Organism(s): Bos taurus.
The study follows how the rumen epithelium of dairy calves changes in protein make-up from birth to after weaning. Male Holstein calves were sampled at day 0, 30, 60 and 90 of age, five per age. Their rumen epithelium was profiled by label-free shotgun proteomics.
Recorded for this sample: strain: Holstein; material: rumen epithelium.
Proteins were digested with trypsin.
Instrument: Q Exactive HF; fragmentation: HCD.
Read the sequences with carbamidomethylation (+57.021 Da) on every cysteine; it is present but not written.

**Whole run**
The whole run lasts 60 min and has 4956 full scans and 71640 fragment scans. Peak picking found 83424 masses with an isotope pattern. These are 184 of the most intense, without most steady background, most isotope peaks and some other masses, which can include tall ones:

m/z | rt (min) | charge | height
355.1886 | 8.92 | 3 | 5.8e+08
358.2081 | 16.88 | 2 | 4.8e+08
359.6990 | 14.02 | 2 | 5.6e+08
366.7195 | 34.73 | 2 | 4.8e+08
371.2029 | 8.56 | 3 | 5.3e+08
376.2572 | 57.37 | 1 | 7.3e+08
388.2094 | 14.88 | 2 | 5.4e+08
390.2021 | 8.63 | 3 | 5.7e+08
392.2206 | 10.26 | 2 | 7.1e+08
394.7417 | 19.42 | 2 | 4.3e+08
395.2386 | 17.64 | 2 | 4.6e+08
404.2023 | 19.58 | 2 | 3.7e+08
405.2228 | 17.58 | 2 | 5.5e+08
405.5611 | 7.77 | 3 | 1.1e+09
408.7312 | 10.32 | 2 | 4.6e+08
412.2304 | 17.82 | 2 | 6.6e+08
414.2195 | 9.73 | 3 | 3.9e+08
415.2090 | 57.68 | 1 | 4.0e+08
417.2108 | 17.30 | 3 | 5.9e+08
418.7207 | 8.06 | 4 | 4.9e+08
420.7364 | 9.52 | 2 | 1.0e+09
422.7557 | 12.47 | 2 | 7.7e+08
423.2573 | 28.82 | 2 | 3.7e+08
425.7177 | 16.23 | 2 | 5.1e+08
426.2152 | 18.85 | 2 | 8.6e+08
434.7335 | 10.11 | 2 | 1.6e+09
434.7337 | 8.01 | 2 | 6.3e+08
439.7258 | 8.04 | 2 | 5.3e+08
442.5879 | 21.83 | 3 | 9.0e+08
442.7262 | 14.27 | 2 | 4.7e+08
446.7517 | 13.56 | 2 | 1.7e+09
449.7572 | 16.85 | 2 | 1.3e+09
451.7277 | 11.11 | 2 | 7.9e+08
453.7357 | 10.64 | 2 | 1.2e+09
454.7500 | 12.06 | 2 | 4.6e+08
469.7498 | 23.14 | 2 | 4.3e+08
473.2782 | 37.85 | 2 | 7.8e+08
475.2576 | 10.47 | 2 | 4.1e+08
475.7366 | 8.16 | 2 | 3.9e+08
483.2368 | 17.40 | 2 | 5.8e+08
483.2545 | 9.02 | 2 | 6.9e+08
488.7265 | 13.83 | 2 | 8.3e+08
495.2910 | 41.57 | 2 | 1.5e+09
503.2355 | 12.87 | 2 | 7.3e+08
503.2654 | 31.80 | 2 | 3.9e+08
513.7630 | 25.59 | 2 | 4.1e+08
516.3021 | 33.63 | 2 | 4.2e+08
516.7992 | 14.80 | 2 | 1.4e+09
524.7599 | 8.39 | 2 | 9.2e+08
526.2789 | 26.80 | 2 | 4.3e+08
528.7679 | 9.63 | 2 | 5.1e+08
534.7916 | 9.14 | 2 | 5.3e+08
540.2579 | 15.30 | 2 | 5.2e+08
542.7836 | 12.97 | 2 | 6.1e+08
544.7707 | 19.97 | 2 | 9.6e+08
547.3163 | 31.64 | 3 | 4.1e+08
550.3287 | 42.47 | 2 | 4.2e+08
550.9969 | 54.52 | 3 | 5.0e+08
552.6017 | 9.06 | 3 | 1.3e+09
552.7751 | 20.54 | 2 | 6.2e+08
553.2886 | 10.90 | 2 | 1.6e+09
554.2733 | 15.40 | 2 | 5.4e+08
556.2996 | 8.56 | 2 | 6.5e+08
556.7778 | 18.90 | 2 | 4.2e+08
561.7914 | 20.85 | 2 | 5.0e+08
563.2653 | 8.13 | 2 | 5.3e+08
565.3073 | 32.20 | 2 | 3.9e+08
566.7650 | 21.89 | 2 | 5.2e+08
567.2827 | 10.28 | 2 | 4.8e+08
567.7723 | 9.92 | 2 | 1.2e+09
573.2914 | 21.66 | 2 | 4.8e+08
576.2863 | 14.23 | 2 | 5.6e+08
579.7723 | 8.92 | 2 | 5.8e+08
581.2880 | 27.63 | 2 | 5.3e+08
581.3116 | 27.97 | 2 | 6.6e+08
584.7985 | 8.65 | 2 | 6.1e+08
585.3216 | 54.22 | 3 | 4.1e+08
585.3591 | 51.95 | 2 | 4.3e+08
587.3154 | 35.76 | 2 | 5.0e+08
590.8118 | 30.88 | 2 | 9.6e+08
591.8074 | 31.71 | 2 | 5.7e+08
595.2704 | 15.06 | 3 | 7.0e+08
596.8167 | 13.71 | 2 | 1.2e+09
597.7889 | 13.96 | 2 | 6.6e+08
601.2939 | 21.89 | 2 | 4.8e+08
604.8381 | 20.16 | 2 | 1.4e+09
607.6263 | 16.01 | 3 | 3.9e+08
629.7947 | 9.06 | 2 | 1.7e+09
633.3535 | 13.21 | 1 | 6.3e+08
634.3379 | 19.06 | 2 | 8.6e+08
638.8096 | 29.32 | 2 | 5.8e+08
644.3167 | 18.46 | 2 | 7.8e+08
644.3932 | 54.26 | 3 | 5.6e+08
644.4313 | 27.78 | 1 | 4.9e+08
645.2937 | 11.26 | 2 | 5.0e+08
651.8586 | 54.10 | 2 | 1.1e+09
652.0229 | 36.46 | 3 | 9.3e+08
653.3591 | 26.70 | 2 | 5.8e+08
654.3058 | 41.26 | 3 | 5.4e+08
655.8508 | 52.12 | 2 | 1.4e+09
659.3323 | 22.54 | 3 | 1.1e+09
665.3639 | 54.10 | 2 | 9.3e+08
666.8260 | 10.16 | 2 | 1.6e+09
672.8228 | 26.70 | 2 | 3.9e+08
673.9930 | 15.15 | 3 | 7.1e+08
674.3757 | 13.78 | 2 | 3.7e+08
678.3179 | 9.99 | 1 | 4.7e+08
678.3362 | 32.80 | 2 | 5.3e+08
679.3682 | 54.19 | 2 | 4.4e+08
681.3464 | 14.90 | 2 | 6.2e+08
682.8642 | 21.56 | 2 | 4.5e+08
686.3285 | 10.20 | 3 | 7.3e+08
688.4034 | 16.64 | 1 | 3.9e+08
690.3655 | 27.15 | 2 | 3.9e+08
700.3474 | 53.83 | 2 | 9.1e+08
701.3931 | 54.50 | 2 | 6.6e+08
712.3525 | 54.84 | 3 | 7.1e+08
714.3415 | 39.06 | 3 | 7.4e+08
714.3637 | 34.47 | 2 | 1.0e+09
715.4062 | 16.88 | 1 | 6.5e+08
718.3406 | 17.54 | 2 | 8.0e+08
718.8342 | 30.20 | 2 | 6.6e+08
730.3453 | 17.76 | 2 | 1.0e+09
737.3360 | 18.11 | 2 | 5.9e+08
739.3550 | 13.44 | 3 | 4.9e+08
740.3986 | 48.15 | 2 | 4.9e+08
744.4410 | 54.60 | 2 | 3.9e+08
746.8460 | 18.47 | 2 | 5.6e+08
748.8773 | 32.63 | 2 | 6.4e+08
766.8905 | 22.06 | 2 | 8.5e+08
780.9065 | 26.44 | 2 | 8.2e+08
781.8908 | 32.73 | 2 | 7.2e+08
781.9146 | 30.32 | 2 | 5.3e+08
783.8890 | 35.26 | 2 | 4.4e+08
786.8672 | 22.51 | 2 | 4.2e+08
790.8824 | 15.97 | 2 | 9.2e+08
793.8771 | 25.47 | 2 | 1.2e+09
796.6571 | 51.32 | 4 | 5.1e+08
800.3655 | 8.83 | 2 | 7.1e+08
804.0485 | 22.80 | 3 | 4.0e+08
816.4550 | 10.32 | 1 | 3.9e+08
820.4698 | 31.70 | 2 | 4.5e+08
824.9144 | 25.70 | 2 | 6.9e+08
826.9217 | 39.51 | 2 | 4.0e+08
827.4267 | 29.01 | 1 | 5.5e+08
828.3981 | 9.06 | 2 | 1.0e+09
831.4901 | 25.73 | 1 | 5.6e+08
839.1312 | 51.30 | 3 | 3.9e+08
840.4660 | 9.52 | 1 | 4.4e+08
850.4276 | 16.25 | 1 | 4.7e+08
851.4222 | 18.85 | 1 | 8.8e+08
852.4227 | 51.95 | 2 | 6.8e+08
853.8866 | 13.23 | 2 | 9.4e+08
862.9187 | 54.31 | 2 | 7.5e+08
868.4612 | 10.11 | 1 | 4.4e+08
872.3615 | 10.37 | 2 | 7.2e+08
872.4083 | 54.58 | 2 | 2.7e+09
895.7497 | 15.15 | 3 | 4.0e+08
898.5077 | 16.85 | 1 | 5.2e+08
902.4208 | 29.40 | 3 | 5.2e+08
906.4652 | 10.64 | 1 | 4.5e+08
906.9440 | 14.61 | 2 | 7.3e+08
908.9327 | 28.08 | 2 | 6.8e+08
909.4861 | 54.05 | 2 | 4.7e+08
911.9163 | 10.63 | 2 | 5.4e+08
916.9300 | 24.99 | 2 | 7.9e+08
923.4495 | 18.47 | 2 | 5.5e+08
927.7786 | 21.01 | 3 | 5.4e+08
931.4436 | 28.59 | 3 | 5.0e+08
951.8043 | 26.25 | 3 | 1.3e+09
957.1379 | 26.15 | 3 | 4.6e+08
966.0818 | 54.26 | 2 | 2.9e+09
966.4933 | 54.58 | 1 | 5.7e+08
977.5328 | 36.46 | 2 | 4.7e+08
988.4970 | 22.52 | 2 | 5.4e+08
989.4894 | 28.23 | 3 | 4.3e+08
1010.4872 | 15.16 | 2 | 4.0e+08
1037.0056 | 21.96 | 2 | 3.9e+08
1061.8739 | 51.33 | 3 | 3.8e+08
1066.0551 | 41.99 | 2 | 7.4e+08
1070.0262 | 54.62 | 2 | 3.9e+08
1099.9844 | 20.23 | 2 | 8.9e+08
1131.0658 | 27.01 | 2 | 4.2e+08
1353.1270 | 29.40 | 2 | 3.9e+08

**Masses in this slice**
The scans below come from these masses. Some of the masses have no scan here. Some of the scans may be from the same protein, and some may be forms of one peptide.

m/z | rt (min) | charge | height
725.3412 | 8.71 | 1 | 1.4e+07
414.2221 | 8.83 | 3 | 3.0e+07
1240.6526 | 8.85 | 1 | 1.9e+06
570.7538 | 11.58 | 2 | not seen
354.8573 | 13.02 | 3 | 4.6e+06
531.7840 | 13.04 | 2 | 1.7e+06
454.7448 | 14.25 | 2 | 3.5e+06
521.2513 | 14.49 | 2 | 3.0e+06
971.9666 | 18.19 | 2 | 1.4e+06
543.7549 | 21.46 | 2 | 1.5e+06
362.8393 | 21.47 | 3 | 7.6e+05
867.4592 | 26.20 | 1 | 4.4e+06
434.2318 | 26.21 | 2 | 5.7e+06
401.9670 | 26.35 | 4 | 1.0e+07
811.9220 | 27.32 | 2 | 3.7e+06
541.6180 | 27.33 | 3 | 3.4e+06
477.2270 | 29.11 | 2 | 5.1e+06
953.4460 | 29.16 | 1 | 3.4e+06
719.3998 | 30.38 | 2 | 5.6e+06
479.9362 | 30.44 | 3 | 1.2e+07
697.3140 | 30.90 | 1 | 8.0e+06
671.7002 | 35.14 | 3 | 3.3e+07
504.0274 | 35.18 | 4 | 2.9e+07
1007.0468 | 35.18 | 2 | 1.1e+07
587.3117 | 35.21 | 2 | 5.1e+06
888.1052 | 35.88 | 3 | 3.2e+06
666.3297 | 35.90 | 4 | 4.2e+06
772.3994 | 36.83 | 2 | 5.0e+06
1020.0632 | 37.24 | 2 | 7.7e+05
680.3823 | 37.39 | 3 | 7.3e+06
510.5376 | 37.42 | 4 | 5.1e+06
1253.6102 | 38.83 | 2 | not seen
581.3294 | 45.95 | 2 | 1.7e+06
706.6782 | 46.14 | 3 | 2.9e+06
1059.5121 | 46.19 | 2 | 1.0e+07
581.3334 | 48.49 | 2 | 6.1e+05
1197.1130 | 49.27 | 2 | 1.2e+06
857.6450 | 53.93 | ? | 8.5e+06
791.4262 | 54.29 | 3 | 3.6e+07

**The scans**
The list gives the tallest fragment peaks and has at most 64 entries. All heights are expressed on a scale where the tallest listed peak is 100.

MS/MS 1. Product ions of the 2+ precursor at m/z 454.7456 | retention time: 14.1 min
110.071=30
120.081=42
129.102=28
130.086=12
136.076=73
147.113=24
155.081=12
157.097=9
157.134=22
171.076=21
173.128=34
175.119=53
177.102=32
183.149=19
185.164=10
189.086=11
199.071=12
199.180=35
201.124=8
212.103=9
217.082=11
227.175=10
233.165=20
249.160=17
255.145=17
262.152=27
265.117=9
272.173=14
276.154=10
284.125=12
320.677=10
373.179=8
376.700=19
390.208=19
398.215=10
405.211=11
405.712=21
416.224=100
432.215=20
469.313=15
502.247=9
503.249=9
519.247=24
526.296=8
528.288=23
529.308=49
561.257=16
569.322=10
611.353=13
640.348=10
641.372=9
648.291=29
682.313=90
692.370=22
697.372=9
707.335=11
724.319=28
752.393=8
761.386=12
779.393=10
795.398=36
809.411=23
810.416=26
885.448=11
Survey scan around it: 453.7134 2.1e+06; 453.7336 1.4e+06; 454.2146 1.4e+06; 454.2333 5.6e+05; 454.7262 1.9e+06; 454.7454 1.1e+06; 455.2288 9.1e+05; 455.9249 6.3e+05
Sequence: ILYESQR
Probability correct: 75%
Fragment matches: 682.313 -> y5, 136.076 -> imm Y, 175.119 -> y1, 795.398 -> y6, 199.180 -> a2, 519.247 -> y4, 390.208 -> y3, 227.175 -> b2, 373.179 -> y3-NH3

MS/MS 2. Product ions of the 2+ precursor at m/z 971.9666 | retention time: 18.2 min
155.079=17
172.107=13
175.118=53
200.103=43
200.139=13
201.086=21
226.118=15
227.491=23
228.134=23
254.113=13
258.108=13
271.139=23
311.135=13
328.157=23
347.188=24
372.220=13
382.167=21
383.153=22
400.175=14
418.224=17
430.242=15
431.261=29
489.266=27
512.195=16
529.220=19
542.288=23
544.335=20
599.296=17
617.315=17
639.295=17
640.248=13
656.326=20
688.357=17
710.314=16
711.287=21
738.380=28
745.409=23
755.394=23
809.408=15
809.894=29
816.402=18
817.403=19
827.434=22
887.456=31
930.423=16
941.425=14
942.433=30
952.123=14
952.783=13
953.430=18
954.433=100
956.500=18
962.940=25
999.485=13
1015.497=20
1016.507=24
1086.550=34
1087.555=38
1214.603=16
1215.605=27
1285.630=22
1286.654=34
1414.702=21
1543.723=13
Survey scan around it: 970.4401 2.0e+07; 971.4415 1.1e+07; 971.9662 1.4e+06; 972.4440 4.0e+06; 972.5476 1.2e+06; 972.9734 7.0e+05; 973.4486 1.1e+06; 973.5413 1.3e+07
Sequence: QAAEEQAQAQAQAQAAAEK selected as M+1
Probability correct: 90%
Source protein: Plectin (PLEC, A0A3Q1NIP5)
Fragment matches: 200.103 -> b2, 1087.555 -> y11 M+1, 1086.550 -> y11, 887.456 -> y9, 489.266 -> y5, 1215.605 -> y12 M+1, 962.940 -> parent-NH3 2+, 1016.507 -> y10 M+1, 347.188 -> y3, 271.139 -> b3, 328.157 -> int(QAQ), 1285.630 -> y13, 383.153 -> b4-NH3, 382.167 -> b4-H2O, 711.287 -> b7-NH3, 1015.497 -> y10, 529.220 -> b5, 817.403 -> y8 M+1, 816.402 -> y8, 418.224 -> y4, 688.357 -> y7, 599.296 -> y12-NH3 2+, 617.315 -> y6, 710.314 -> b7-H2O, 512.195 -> b5-NH3, 1214.603 -> y12, 400.175 -> b4, 172.107 -> a2, 254.113 -> b3-NH3, 640.248 -> b6-NH3

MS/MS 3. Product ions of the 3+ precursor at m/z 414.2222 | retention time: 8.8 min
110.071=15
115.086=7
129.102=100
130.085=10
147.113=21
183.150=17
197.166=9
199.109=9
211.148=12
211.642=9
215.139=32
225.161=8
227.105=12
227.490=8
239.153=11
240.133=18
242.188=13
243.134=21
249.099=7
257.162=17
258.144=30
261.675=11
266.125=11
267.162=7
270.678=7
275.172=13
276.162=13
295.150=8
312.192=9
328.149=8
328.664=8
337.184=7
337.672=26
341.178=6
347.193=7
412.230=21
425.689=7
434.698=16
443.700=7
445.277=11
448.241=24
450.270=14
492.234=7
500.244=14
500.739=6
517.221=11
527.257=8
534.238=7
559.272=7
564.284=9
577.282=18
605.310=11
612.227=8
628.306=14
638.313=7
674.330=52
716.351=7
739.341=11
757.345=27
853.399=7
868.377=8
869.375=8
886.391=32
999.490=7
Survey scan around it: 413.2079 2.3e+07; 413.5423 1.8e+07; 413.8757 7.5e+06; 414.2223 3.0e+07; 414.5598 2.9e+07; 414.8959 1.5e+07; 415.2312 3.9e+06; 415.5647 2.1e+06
Sequence: LKLEETDHQK
Probability correct: 99%
Source protein: Plectin (PLEC, A0A3Q1NIP5)
Fragment matches: 129.102 -> y1-H2O, 886.391 -> y7, 258.144 -> y2-NH3, 757.345 -> y6, 412.230 -> y3, 147.113 -> y1, 257.162 -> y2-H2O, 434.698 -> y7-H2O 2+, 110.071 -> imm H, 628.306 -> y5, 500.244 -> y8 2+, 242.188 -> b2, 275.172 -> y2, 739.341 -> y6-H2O, 130.085 -> y1-NH3, 564.284 -> y9 2+, 869.375 -> y7-NH3, 225.161 -> b2-NH3, 527.257 -> y4, 868.377 -> y7-H2O, 443.700 -> y7 2+

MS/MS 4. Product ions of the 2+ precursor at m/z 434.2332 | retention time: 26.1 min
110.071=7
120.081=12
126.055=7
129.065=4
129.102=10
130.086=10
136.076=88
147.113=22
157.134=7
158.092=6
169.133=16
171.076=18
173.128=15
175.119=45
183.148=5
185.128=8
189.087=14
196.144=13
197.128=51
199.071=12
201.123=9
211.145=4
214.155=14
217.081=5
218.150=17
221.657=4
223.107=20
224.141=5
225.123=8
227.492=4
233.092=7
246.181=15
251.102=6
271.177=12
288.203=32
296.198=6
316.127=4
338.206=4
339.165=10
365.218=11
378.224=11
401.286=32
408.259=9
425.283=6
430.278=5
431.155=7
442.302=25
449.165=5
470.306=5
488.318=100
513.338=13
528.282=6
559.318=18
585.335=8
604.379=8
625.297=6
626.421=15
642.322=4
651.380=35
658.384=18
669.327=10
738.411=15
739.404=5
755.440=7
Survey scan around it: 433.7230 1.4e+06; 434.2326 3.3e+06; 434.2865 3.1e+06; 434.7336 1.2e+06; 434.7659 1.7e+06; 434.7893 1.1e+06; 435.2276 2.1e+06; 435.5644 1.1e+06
Sequence: ESYSLLR
Probability correct: 99%
Source protein: Plectin (PLEC, A0A3Q1NIP5)
Fragment matches: 488.318 -> y4, 136.076 -> imm Y, 175.119 -> y1, 651.380 -> y5, 288.203 -> y2, 401.286 -> y3, 223.107 -> int(SY-CO), 738.411 -> y6, 173.128 -> int(SL-CO), 189.087 -> a2, 271.177 -> y2-NH3, 199.071 -> b2-H2O, 201.123 -> int(SL), 233.092 -> int(SY-H2O), 158.092 -> y1-NH3, 251.102 -> int(SY), 470.306 -> y4-H2O, 449.165 -> b4-H2O, 217.081 -> b2

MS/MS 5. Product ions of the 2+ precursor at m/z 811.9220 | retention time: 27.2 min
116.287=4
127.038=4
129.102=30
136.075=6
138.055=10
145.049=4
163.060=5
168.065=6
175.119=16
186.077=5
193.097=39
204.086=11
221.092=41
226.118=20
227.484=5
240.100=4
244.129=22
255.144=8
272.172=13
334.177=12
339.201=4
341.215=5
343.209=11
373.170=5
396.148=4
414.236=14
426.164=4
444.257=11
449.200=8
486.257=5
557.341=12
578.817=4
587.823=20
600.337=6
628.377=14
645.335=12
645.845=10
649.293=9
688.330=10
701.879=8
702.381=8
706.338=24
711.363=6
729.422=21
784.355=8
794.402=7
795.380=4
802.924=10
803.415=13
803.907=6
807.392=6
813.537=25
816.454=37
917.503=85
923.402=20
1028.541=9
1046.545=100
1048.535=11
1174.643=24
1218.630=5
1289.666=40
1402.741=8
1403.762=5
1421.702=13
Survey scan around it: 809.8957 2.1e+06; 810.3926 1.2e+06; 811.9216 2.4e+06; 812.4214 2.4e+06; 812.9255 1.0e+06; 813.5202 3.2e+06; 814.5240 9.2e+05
Sequence: GYLDKETSTALTAPR
Probability correct: 99%
Source protein: Plectin (PLEC, A0A3Q1NIP5)
Fragment matches: 1046.545 -> y10, 917.503 -> y9, 221.092 -> b2, 1289.666 -> y12, 193.097 -> a2, 816.454 -> y8, 706.338 -> b6, 1174.643 -> y11, 244.129 -> int(DK), 729.422 -> y7, 587.823 -> y11 2+, 175.119 -> y1, 628.377 -> y6, 803.415 -> parent-NH3 2+, 272.172 -> y2, 334.177 -> b3, 557.341 -> y5, 645.335 -> y12 2+, 343.209 -> y3, 444.257 -> y4, 688.330 -> b6-H2O, 802.924 -> parent-H2O 2+, 1028.541 -> y10-H2O, 702.381 -> y13 2+ M+1, 701.879 -> y13 2+, 255.144 -> y2-NH3, 1402.741 -> y13, 449.200 -> b4, 807.392 -> b7, 136.075 -> imm Y, 486.257 -> int(LDKE), 373.170 -> int(DKE), 578.817 -> y11-H2O 2+

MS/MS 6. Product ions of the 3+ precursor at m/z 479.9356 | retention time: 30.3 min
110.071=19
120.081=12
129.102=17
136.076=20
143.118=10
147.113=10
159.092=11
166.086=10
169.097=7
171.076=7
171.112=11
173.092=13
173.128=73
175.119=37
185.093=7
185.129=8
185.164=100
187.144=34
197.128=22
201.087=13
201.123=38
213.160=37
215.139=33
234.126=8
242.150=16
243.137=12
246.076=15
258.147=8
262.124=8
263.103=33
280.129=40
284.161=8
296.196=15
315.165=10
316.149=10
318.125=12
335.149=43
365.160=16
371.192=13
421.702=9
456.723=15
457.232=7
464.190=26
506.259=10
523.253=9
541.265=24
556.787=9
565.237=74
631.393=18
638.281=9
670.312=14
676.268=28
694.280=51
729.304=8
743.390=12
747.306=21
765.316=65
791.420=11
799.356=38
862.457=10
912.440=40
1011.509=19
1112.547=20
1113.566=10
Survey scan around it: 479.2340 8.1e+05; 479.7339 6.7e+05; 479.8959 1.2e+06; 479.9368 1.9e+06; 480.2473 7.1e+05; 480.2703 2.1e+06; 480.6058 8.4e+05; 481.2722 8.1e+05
Sequence: IVITVIEEHEQK
Probability correct: 99%
Source protein: Plectin (PLEC, A0A3Q1NIP5)
Fragment matches: 185.164 -> a2, 912.440 -> y7, 799.356 -> y6, 213.160 -> b2, 541.265 -> y4, 1112.547 -> y9, 110.071 -> imm H, 1011.509 -> y8, 129.102 -> y1-H2O, 456.723 -> y7 2+, 670.312 -> y5, 506.259 -> y8 2+, 147.113 -> y1, 556.787 -> y9 2+, 258.147 -> y2-NH3

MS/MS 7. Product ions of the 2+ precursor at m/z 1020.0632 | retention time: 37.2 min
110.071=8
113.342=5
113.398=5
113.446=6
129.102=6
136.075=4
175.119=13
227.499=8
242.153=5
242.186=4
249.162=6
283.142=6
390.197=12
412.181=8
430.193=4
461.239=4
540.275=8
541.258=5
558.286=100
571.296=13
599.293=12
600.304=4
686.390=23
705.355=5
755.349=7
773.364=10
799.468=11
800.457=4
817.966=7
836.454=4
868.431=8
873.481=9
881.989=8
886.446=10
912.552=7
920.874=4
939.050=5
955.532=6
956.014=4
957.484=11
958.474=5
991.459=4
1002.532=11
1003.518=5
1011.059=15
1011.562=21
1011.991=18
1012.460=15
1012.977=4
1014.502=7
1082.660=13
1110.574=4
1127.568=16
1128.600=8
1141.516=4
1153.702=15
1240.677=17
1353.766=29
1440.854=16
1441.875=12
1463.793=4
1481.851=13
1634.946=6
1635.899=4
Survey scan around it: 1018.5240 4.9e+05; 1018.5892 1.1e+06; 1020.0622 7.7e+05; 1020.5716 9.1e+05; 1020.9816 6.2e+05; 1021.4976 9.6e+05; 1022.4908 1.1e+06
Sequence: YLQGHSSIAGLLLKPANEK
Probability correct: 99%
Source protein: Plectin (PLEC, A0A3Q1NIP5)
Fragment matches: 558.286 -> y5, 1353.766 -> b13, 686.390 -> y6, 1011.562 -> parent-NH3 2+, 1240.677 -> b12, 1440.854 -> y14, 1127.568 -> b11, 1011.059 -> parent-H2O 2+, 1153.702 -> y11, 571.296 -> a5, 1082.660 -> y10, 1481.851 -> b14, 390.197 -> y3, 599.293 -> b5, 957.484 -> b9, 799.468 -> y7, 886.446 -> b8, 773.364 -> b7, 873.481 -> b17-H2O 2+, 110.071 -> imm H, 540.275 -> y5-H2O, 868.431 -> b8-H2O, 412.181 -> int(PANE), 881.989 -> y17 2+, 755.349 -> b7-H2O, 1014.502 -> b10, 912.552 -> y8, 817.966 -> y16 2+, 1634.946 -> y16, 129.102 -> y1-H2O, 249.162 -> a2, 283.142 -> int(PAN), 541.258 -> y5-NH3, 242.186 -> int(LK), 1110.574 -> b11-NH3, 461.239 -> y4, 136.075 -> imm Y

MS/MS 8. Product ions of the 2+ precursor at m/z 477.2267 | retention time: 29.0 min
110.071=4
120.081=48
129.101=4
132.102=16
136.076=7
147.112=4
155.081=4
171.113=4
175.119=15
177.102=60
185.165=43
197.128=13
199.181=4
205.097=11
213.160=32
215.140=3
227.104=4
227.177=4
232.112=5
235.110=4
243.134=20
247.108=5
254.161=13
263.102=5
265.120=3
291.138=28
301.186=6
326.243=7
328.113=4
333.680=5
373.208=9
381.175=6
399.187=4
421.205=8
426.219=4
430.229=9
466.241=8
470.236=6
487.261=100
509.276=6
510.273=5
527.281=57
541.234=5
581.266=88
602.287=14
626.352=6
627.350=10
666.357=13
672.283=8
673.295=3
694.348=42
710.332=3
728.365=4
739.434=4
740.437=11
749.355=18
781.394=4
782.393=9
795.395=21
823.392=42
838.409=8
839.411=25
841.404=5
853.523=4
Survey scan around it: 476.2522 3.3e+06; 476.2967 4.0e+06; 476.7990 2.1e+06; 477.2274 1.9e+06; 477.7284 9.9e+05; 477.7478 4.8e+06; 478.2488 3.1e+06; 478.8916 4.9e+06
Sequence: GFFDPNTR
Probability correct: 98%
Source protein: Plectin (PLEC, A0A3Q1NIP5)
Fragment matches: 487.261 -> y4, 177.102 -> a2, 120.081 -> imm F, 749.355 -> y6, 175.119 -> y1, 602.287 -> y5, 205.097 -> b2, 470.236 -> y4-NH3
Probably mixed in: VLLVPGPEK [z=2] - 147.112 -> y1, 213.160 -> b2, 326.243 -> b3, 373.208 -> y3, 430.229 -> y4, 527.281 -> y5, 626.352 -> y6, 739.434 -> y7

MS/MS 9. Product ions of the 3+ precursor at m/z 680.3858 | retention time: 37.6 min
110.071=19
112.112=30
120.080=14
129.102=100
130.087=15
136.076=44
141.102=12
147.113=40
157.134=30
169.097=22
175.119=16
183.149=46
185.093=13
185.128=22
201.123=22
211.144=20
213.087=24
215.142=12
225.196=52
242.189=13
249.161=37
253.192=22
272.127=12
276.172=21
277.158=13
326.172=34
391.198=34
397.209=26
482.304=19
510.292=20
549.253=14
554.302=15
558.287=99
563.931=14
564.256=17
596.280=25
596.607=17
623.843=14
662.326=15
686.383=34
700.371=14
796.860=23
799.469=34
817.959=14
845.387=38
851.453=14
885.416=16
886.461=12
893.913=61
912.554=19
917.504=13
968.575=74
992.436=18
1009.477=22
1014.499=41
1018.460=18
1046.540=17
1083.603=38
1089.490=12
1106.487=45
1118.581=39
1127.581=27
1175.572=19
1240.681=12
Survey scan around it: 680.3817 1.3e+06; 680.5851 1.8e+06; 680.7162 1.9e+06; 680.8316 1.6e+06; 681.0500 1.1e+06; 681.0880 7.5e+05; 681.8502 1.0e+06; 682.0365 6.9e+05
The same neutral mass as scan 7, in a different charge state and at about the same time. Shared peaks include scan 7's b10, b11, b12, y5, y6, y7, y8 and y16 2+.
Sequence: YLQGHSSIAGLLLKPANEK
Probability correct: 90%
Source protein: Plectin (PLEC, A0A3Q1NIP5)
Fragment matches: 129.102 -> y1-H2O, 558.287 -> y5, 136.076 -> imm Y, 1014.499 -> b10, 147.113 -> y1, 249.161 -> a2, 799.469 -> y7, 686.383 -> y6, 1127.581 -> b11, 912.554 -> y8, 110.071 -> imm H, 130.087 -> y1-NH3, 817.959 -> y16 2+, 277.158 -> b2, 1240.681 -> b12

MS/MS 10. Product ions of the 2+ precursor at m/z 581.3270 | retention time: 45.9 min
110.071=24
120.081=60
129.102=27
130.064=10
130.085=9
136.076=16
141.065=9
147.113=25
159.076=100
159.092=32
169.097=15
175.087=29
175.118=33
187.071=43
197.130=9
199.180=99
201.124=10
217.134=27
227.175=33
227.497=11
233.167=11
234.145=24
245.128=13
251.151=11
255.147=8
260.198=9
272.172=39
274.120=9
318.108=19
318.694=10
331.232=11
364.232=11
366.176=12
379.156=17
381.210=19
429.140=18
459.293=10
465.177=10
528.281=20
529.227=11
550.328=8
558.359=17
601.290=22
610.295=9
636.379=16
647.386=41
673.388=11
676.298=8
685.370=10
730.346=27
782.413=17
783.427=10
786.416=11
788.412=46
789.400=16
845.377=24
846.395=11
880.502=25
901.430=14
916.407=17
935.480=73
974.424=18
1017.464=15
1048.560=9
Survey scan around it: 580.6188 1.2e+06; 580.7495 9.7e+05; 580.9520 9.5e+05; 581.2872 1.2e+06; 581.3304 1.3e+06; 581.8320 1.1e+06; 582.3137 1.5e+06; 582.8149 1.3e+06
Sequence: LLFN(deam)DVQALK
Probability correct: 99%
Source protein: Plectin (PLEC, A0A3Q1NIP5)
Fragment matches: 199.180 -> a2, 935.480 -> y8, 120.081 -> imm F, 788.412 -> y7, 227.175 -> b2, 129.102 -> y1-H2O, 147.113 -> y1, 558.359 -> y5, 673.388 -> y6, 331.232 -> y3, 459.293 -> y4, 1048.560 -> y9, 260.198 -> y2, 130.085 -> y1-NH3

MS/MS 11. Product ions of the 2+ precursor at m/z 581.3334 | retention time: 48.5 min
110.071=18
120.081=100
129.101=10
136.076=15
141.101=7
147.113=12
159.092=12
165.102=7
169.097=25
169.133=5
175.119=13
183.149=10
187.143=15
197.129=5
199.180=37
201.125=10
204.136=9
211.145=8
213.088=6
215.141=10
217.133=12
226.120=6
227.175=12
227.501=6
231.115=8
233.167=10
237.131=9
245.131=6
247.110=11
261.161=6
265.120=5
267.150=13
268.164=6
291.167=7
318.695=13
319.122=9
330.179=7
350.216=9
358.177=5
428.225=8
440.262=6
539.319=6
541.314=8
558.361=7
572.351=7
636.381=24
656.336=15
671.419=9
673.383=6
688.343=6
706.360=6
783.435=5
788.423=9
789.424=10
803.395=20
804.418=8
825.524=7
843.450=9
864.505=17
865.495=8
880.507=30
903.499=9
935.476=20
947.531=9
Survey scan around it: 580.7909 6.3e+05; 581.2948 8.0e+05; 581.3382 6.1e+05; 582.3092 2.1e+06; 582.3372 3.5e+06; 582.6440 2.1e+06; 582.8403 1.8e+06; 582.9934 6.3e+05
Same precursor as scan 10, but 3 min later. Recurring here: that scan's b2, y1, y5, y6, y7 and y8.
Sequence: LLFN(deam)DVQALK
Probability correct: 65%
Other possibilities: LTFEVVNLAR [5%]
Source protein: Plectin (PLEC, A0A3Q1NIP5), if the peptide is right
Fragment matches, taking the likeliest candidate: 120.081 -> imm F, 199.180 -> a2, 935.476 -> y8, 147.113 -> y1, 227.175 -> b2, 129.101 -> y1-H2O, 789.424 -> y7 M+1, 788.423 -> y7, 558.361 -> y5, 673.383 -> y6

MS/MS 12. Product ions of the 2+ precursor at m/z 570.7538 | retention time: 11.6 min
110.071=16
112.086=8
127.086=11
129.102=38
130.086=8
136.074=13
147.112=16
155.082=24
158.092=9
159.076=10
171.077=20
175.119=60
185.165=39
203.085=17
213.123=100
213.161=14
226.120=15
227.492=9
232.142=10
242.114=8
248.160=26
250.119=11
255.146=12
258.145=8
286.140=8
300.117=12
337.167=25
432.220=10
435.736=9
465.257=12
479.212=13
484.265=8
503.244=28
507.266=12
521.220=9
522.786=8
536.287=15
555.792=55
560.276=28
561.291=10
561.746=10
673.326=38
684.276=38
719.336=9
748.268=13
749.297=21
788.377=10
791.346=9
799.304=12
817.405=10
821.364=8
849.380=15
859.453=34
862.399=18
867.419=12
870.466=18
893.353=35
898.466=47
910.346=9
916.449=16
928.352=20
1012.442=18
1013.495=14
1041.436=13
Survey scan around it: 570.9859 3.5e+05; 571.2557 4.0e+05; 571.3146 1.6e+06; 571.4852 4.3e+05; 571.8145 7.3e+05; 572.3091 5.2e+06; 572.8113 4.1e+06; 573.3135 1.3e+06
Sequence: VLEDPSDDTK, carrying a sodium ion in place of a proton (+21.982 Da) at an undetermined site
Probability correct: 90%
Source protein: Plectin (PLEC, A0A3Q1NIP5)
Fragment matches: 185.165 -> a2, 684.276 -> y6, 129.102 -> y1-H2O, 893.353 -> b8, 248.160 -> y2, 928.352 -> y8, 147.112 -> y1, 213.161 -> b2, 1041.436 -> y9, 799.304 -> y7, 300.117 -> int(DPS), 561.746 -> parent-H2O 2+, 521.220 -> y9 2+, 910.346 -> y8-H2O, 130.086 -> y1-NH3

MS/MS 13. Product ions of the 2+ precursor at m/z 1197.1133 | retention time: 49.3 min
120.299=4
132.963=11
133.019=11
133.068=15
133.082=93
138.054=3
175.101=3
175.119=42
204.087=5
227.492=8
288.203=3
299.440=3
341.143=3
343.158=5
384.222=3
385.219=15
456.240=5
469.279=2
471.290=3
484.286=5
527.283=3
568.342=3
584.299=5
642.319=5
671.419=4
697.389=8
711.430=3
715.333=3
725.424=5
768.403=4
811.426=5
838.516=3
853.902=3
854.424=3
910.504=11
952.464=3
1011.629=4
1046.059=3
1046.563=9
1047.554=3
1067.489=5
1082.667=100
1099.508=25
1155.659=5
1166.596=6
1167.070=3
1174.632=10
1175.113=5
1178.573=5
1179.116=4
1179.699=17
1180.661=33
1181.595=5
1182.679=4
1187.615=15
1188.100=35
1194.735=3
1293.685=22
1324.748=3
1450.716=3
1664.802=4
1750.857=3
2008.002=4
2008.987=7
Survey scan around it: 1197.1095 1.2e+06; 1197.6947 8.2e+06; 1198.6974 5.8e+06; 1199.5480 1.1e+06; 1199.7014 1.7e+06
Sequence: RLDGAEWGVDLPSVEAQLGSHR selected as M+1
Probability correct: 30%
Source protein: Plectin (PLEC, A0A3Q1NIP5), if the peptide is right
Fragment matches: 175.119 -> y1, 1188.100 -> parent-NH3 2+, 1099.508 -> b10, 1293.685 -> y12, 1187.615 -> parent-H2O 2+, 385.219 -> b3, 642.319 -> b6, 456.240 -> y4, 2008.002 -> y19, 768.403 -> y7, 1750.857 -> y16

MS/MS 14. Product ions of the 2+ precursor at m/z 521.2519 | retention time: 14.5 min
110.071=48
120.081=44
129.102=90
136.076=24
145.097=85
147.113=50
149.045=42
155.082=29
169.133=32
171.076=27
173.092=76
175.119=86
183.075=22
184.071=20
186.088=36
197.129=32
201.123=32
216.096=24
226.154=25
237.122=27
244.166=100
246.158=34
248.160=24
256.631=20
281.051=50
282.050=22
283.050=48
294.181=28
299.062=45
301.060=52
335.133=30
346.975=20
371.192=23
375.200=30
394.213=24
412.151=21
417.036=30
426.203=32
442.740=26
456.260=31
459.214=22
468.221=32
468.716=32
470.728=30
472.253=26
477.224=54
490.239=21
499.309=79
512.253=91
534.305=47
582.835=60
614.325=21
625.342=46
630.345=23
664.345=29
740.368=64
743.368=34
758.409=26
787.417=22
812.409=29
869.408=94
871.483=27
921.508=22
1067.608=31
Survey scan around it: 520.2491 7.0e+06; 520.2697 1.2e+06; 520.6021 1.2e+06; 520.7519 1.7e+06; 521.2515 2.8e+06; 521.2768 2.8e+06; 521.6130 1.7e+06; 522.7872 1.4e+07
Sequence: TAEDLHEAR
Probability correct: 99%
Source protein: Plectin (PLEC, A0A3Q1NIP5)
Fragment matches: 869.408 -> y7, 512.253 -> y4, 175.119 -> y1, 145.097 -> a2, 173.092 -> b2, 740.368 -> y6, 110.071 -> imm H, 625.342 -> y5, 246.158 -> y2, 426.203 -> y7-H2O 2+, 375.200 -> y3, 470.728 -> y8 2+, 155.082 -> b2-H2O, 256.631 -> y4 2+

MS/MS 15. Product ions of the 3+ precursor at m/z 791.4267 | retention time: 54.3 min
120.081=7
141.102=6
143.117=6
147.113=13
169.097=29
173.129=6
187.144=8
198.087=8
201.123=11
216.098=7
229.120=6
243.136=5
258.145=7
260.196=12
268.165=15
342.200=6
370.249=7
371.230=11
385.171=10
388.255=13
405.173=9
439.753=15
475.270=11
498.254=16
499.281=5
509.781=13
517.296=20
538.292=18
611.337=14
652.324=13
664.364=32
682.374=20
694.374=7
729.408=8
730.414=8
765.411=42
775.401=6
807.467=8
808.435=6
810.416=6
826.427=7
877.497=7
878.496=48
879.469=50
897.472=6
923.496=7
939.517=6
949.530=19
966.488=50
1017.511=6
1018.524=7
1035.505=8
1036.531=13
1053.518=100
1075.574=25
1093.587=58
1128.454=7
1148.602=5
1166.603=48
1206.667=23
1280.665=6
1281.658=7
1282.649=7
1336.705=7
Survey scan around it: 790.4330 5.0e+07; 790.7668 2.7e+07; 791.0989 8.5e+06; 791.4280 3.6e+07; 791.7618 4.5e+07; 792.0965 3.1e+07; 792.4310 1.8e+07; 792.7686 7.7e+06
Sequence: APVPASELLASGILSSSQFEQLK
Probability correct: 99%
Source protein: Plectin (PLEC, A0A3Q1NIP5)
Fragment matches: 1053.518 -> y9, 1093.587 -> b12, 966.488 -> y8, 1166.603 -> y10, 878.496 -> b9, 765.411 -> b8, 664.364 -> y5, 169.097 -> b2, 1075.574 -> b12-H2O, 1206.667 -> b13, 517.296 -> y4, 949.530 -> b10, 498.254 -> int(PASEL), 268.165 -> b3, 611.337 -> int(PASELL), 652.324 -> b7, 147.113 -> y1, 388.255 -> y3, 260.196 -> y2, 201.123 -> int(LS), 371.230 -> y3-NH3, 385.171 -> int(PASE), 405.173 -> int(QFE), 1035.505 -> y9-H2O, 198.087 -> int(SQ-H2O), 216.098 -> int(SQ), 120.081 -> imm F, 258.145 -> int(SGI), 1336.705 -> y12, 141.102 -> a2, 775.401 -> y6-NH3, 173.129 -> int(LS-CO), 1148.602 -> y10-H2O, 499.281 -> y4-H2O

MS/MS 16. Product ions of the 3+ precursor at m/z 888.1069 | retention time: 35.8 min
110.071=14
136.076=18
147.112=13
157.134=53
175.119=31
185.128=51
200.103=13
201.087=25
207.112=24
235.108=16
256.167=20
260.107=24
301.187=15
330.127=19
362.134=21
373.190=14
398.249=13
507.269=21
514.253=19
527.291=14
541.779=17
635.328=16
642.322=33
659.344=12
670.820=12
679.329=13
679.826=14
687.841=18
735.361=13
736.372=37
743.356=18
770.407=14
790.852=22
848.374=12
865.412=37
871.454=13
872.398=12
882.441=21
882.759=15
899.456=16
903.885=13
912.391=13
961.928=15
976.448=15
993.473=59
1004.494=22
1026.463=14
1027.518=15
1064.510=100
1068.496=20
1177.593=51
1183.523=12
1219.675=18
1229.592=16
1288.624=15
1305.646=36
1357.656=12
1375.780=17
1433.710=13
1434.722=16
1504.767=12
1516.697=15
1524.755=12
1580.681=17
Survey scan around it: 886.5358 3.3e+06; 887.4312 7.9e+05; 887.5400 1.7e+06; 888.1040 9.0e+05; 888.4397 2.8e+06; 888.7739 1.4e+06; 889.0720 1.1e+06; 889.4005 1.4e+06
Sequence: RLQEDKEQMAQQLAQETQGFQR
Probability correct: 99%
Source protein: Plectin (PLEC, A0A3Q1NIP5)
Fragment matches: 1064.510 -> y9, 993.473 -> y8, 1177.593 -> y10, 865.412 -> y7, 736.372 -> y6, 1305.646 -> y11, 642.322 -> b5, 175.119 -> y1, 260.107 -> int(QM), 507.269 -> y4, 882.441 -> y15 2+, 1068.496 -> y18 2+, 514.253 -> b8 2+, 743.356 -> b12 2+, 1434.722 -> y12 M+1, 635.328 -> y5, 1229.592 -> b10, 899.456 -> b7, 976.448 -> y8-NH3, 1288.624 -> y11-NH3, 1027.518 -> b8, 679.826 -> b11 2+ M+1, 527.291 -> b4, 770.407 -> b6, 1433.710 -> y12, 200.103 -> int(AQ), 679.329 -> b11 2+, 398.249 -> b3, 1357.656 -> b11, 1504.767 -> y13, 848.374 -> y7-NH3, 670.820 -> b11-NH3 2+
Probably mixed in: ALAEEVEVQDGPNEDGEM(ox)FMRPGK [z=3] - 147.112 -> y1, 185.128 -> b2, 256.167 -> b3, 301.187 -> y3, 1183.523 -> y10, 1580.681 -> y14

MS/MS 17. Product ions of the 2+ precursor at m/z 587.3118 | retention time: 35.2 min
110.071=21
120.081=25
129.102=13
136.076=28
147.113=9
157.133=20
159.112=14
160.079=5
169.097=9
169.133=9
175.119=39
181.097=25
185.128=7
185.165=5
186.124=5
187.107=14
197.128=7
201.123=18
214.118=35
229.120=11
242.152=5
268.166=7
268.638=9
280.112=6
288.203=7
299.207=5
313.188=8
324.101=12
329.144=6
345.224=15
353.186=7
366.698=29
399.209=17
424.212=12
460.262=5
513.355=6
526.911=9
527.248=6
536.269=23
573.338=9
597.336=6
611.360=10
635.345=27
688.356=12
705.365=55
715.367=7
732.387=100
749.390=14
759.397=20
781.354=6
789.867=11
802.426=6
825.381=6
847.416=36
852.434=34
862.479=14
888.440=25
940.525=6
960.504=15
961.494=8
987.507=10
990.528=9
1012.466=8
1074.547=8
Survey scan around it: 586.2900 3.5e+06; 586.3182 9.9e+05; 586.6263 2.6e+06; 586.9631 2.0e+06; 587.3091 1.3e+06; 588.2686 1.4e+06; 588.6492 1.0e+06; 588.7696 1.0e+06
Sequence: GGVIDPVHSHR
Probability correct: 99%
Source protein: Plectin (PLEC, A0A3Q1NIP5)
Fragment matches: 732.387 -> y6, 175.119 -> y1, 847.416 -> y7, 214.118 -> b3, 366.698 -> y6 2+, 635.345 -> y5, 536.269 -> y4, 110.071 -> imm H, 399.209 -> y3, 960.504 -> y8, 424.212 -> y7 2+, 715.367 -> y6-NH3, 186.124 -> a3

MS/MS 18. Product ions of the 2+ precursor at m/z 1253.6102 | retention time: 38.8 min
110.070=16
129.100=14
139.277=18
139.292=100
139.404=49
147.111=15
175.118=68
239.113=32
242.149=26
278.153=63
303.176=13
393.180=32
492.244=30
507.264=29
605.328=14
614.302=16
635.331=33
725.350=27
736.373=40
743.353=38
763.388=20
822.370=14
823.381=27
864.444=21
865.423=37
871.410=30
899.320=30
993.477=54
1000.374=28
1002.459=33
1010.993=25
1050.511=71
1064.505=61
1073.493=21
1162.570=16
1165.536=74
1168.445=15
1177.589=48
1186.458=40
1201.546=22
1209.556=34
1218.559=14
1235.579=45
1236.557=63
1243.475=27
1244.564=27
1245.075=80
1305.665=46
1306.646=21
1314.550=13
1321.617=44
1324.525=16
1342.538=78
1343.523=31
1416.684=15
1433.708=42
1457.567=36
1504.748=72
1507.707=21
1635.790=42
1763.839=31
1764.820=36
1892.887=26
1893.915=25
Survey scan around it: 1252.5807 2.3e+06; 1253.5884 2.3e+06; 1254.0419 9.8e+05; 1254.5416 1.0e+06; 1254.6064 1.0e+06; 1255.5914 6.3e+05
Compared with scan 16, the neutral mass is about 156.09 Da lighter. Recurring here: that scan's y6, y7, y8, y9, y10, y11, y12 and y13. Shifted by that mass: scan 16's b3 to 242.149 (b2 here), b6 to 614.302 (b5 here), b7 to 743.353 (b6 here), b8 to 871.410 (b7 here), b10 to 1073.493 (b9 here).
Sequence: LQEDKEQMAQQLAQETQGFQR
Probability correct: 99%
Source protein: Plectin (PLEC, A0A3Q1NIP5)
Fragment matches: 1245.075 -> parent-NH3 2+, 1504.748 -> y13, 175.118 -> y1, 1064.505 -> y9, 993.477 -> y8, 1177.589 -> y10, 1305.665 -> y11, 1433.708 -> y12, 1635.790 -> y14, 736.373 -> y6, 743.353 -> b6, 865.423 -> y7, 635.331 -> y5, 1002.459 -> b8, 1763.839 -> y15, 871.410 -> b7, 507.264 -> y4, 725.350 -> b6-H2O, 242.149 -> b2, 1892.887 -> y16, 1010.993 -> y17 2+, 1201.546 -> b10, 1073.493 -> b9, 614.302 -> b5, 1416.684 -> y12-NH3, 303.176 -> y2

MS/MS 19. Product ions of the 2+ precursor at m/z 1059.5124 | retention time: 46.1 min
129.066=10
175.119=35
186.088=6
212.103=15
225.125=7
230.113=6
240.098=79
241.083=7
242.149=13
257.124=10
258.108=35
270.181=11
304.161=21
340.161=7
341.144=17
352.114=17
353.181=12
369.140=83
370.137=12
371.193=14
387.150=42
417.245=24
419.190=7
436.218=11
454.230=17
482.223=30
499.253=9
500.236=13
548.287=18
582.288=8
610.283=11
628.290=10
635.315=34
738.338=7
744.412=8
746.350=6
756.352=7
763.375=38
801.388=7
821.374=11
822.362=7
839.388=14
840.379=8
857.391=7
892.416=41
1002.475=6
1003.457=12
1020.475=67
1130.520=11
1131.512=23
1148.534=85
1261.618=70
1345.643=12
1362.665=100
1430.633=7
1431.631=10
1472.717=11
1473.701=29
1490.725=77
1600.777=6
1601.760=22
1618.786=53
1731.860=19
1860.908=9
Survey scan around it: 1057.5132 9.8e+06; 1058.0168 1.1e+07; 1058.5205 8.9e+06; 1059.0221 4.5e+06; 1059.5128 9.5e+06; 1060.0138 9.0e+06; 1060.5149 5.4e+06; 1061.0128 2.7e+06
Sequence: EQELQQTLQQEQSMLER
Probability correct: 99%
Source protein: Plectin (PLEC, A0A3Q1NIP5)
Fragment matches: 1362.665 -> y11, 1148.534 -> y9, 369.140 -> b3-H2O, 240.098 -> b2-H2O, 1490.725 -> y12, 1261.618 -> y10, 1020.475 -> y8, 1618.786 -> y13, 387.150 -> b3, 892.416 -> y7, 763.375 -> y6, 258.108 -> b2, 175.119 -> y1, 635.315 -> y5, 482.223 -> b4-H2O, 1473.701 -> y12-NH3, 417.245 -> y3, 1131.512 -> y9-NH3, 1601.760 -> y13-NH3, 304.161 -> y2, 1731.860 -> y14, 548.287 -> y4, 371.193 -> int(QEL), 839.388 -> b7-H2O, 500.236 -> b4, 242.149 -> int(LQ), 353.181 -> int(QEL-H2O), 1003.457 -> y8-NH3, 1345.643 -> y11-NH3, 610.283 -> b5-H2O, 1130.520 -> y9-H2O, 1472.717 -> y12-H2O, 257.124 -> int(QQ), 628.290 -> b5, 1860.908 -> y15, 499.253 -> int(QELQ), 840.379 -> b7-NH3, 738.338 -> b6-H2O, 801.388 -> y13-NH3 2+, 857.391 -> b7, 241.083 -> b2-NH3, 756.352 -> b6, 746.350 -> y6-NH3, 1600.777 -> y13-H2O, 230.113 -> a2

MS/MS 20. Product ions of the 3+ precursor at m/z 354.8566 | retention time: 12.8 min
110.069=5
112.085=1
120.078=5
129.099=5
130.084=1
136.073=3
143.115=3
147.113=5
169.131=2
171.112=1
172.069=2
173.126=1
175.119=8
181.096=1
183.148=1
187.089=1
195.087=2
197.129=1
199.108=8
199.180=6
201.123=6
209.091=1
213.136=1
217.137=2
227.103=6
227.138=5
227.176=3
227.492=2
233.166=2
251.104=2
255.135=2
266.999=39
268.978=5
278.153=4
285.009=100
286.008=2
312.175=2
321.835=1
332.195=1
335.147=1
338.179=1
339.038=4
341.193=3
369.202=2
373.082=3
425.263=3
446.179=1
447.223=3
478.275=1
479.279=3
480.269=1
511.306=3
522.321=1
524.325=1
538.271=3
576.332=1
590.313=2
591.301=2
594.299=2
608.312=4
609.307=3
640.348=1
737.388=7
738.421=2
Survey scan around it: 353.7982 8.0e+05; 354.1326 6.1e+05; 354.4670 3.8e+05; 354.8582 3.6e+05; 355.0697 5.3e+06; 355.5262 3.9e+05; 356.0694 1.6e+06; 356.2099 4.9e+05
Sequence: VPEPEGLGHK
Probability correct: 90%
Source protein: Plectin (PLEC, A0A3Q1NIP5)
Fragment matches: 737.388 -> y7, 147.113 -> y1, 110.069 -> imm H, 341.193 -> y3, 369.202 -> y7 2+, 169.131 -> a2, 130.084 -> y1-NH3, 321.835 -> y9 3+, 640.348 -> y6, 197.129 -> b2

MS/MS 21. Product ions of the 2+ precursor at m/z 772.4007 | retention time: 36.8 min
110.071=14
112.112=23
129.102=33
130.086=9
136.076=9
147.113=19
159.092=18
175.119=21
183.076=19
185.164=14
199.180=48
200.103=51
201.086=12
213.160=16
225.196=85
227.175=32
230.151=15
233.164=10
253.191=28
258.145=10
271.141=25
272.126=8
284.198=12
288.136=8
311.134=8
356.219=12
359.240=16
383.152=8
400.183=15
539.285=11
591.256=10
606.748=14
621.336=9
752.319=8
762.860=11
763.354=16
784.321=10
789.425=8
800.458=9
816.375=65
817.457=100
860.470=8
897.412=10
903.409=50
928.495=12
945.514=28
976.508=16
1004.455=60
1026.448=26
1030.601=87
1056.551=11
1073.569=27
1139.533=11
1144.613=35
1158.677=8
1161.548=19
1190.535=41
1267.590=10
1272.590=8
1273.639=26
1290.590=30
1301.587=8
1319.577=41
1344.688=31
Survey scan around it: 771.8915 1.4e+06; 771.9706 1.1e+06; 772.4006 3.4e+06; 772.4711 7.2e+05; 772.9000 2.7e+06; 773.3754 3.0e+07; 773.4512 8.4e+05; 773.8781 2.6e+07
Sequence: AQAEAQQPVFDALR
Probability correct: 99%
Source protein: Plectin (PLEC, A0A3Q1NIP5)
Fragment matches: 817.457 -> y7, 200.103 -> b2, 1144.613 -> y10, 1344.688 -> y12, 945.514 -> y8, 1073.569 -> y9, 271.141 -> b3, 175.119 -> y1, 183.076 -> b2-NH3, 359.240 -> y3, 400.183 -> b4, 928.495 -> y8-NH3, 1056.551 -> y9-NH3, 621.336 -> y5, 272.126 -> int(AEA), 383.152 -> b4-NH3
Probably mixed in: LIEWTSPQNMGNR [z=2] - 227.175 -> b2, 356.219 -> b3, 816.375 -> y7, 903.409 -> y8, 1004.455 -> y9, 1190.535 -> y10, 1319.577 -> y11

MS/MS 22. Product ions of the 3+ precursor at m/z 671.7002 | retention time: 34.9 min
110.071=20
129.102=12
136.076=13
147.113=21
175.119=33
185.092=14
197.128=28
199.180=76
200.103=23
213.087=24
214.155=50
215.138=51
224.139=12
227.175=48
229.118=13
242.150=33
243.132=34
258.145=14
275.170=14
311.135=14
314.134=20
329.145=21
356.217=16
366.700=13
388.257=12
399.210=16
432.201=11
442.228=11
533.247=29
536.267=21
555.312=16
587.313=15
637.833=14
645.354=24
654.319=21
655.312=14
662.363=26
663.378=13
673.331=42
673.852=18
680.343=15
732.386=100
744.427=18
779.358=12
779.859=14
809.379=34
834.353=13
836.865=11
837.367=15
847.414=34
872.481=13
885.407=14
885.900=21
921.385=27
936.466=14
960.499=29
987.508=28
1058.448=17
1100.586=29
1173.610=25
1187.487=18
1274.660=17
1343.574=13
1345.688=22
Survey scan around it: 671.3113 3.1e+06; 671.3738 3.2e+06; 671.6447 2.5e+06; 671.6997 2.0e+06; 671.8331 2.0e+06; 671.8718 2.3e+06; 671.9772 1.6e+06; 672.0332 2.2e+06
Compared with scan 17, this peptide measures about 839.47 Da heavier. Recurring here: scan 17's y1, y3, y4, y6, y6 2+, y7 and y8.
Sequence: LLEAQIATGGVIDPVHSHR
Probability correct: 99%
Source protein: Plectin (PLEC, A0A3Q1NIP5)
Fragment matches: 732.386 -> y6, 199.180 -> a2, 227.175 -> b2, 847.414 -> y7, 175.119 -> y1, 960.499 -> y8, 1173.610 -> y11, 1345.688 -> y13, 329.145 -> int(EAQ), 536.267 -> y4, 110.071 -> imm H, 1274.660 -> y12, 399.210 -> y3, 356.217 -> b3, 555.312 -> b5, 587.313 -> y11 2+, 311.135 -> int(EAQ-H2O), 637.833 -> y12 2+, 366.700 -> y6 2+, 442.228 -> int(LEAQ)
Probably mixed in: IEPDTLGVEHSWDTPCR [z=3] - 243.132 -> b2, 432.201 -> y3, 533.247 -> y4, 834.353 -> y6, 921.385 -> y7, 1058.448 -> y8, 1187.487 -> y9, 1343.574 -> y11

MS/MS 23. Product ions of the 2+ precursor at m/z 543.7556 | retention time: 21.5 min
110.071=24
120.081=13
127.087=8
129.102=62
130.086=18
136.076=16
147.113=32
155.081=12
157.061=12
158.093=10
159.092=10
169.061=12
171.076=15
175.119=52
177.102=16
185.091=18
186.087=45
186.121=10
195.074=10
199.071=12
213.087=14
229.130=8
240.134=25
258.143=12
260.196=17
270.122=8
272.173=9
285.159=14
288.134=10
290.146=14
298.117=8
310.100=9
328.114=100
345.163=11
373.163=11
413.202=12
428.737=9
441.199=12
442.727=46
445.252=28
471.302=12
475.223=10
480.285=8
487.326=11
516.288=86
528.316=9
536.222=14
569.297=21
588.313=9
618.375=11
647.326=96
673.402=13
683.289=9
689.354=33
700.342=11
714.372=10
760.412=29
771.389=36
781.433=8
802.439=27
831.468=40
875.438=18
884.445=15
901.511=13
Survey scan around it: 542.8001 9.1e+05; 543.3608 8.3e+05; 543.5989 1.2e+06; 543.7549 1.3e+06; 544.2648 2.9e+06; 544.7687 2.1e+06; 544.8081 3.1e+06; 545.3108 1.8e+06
Sequence: EWAMHVGEK
Probability correct: 90%
Source protein: Catechol O-methyltransferase (COMT, A7MBI7)
Fragment matches: 129.102 -> y1-H2O, 771.389 -> y7, 147.113 -> y1, 110.071 -> imm H, 569.297 -> y5, 130.086 -> y1-NH3, 285.159 -> y5 2+, 258.143 -> y2-H2O, 700.342 -> y6, 288.134 -> a2, 159.092 -> imm W, 298.117 -> b2-H2O

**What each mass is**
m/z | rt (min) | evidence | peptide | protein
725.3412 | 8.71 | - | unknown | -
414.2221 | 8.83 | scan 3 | LKLEETDHQK | PLEC
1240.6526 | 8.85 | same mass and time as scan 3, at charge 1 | LKLEETDHQK | PLEC
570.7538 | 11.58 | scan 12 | VLEDPSDDTK + a sodium ion in place of a proton (+21.982 Da) (site open) | PLEC
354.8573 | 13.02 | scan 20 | VPEPEGLGHK | PLEC
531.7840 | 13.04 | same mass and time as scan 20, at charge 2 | VPEPEGLGHK | PLEC
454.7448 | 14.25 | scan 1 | ILYESQR (uncertain) | -
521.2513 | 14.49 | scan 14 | TAEDLHEAR | PLEC
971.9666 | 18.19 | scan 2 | QAAEEQAQAQAQAQAAAEK selected as M+1 | PLEC
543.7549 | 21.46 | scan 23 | EWAMHVGEK | COMT
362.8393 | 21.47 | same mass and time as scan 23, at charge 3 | EWAMHVGEK | COMT
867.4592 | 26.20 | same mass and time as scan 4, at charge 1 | ESYSLLR | PLEC
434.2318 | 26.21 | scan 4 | ESYSLLR | PLEC
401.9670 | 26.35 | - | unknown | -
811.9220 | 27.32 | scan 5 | GYLDKETSTALTAPR | PLEC
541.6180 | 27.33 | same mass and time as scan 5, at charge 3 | GYLDKETSTALTAPR | PLEC
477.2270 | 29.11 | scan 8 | GFFDPNTR | PLEC
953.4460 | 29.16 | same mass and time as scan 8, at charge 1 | GFFDPNTR | PLEC
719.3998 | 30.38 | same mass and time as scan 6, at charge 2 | IVITVIEEHEQK | PLEC
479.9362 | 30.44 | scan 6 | IVITVIEEHEQK | PLEC
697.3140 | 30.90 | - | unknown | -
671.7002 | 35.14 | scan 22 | LLEAQIATGGVIDPVHSHR | PLEC
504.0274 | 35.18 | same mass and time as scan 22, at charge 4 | LLEAQIATGGVIDPVHSHR | PLEC
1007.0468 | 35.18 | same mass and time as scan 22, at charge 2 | LLEAQIATGGVIDPVHSHR | PLEC
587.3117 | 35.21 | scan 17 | GGVIDPVHSHR | PLEC
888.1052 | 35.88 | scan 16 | RLQEDKEQMAQQLAQETQGFQR | PLEC
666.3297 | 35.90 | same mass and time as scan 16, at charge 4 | RLQEDKEQMAQQLAQETQGFQR | PLEC
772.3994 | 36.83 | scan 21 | AQAEAQQPVFDALR | PLEC
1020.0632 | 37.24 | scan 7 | YLQGHSSIAGLLLKPANEK | PLEC
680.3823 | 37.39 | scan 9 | YLQGHSSIAGLLLKPANEK | PLEC
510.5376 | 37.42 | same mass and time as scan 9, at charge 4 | YLQGHSSIAGLLLKPANEK | PLEC
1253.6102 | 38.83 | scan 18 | LQEDKEQMAQQLAQETQGFQR | PLEC
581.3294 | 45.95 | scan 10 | LLFN(deam)DVQALK | PLEC
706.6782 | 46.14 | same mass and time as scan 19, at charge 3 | EQELQQTLQQEQSMLER | PLEC
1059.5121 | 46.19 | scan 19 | EQELQQTLQQEQSMLER | PLEC
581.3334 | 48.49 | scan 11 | LLFN(deam)DVQALK (uncertain) | PLEC, if the peptide is right
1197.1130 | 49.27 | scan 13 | RLDGAEWGVDLPSVEAQLGSHR selected as M+1 (only a guess) | PLEC, if the peptide is right
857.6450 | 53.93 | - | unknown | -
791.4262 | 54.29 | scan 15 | APVPASELLASGILSSSQFEQLK | PLEC

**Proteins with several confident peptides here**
- Scans 2, 3, 4, 5, 6, 7, 8, 9, 10, 12, 14, 15, 16, 17, 18, 19, 20, 21 and 22: 18 peptides of Plectin (PLEC, A0A3Q1NIP5). These scans cover residues 8-17, 451-460, 1150-1163, 2075-2091, 2132-2150, 2206-2215, 2358-2379, 2702-2720, 2816-2834, 2969-2980, 3172-3186, 3321-3343, 3512-3529, 3659-3667 and 3672-3678 of its 4558 residues. Scans 11 and 13 may belong here too.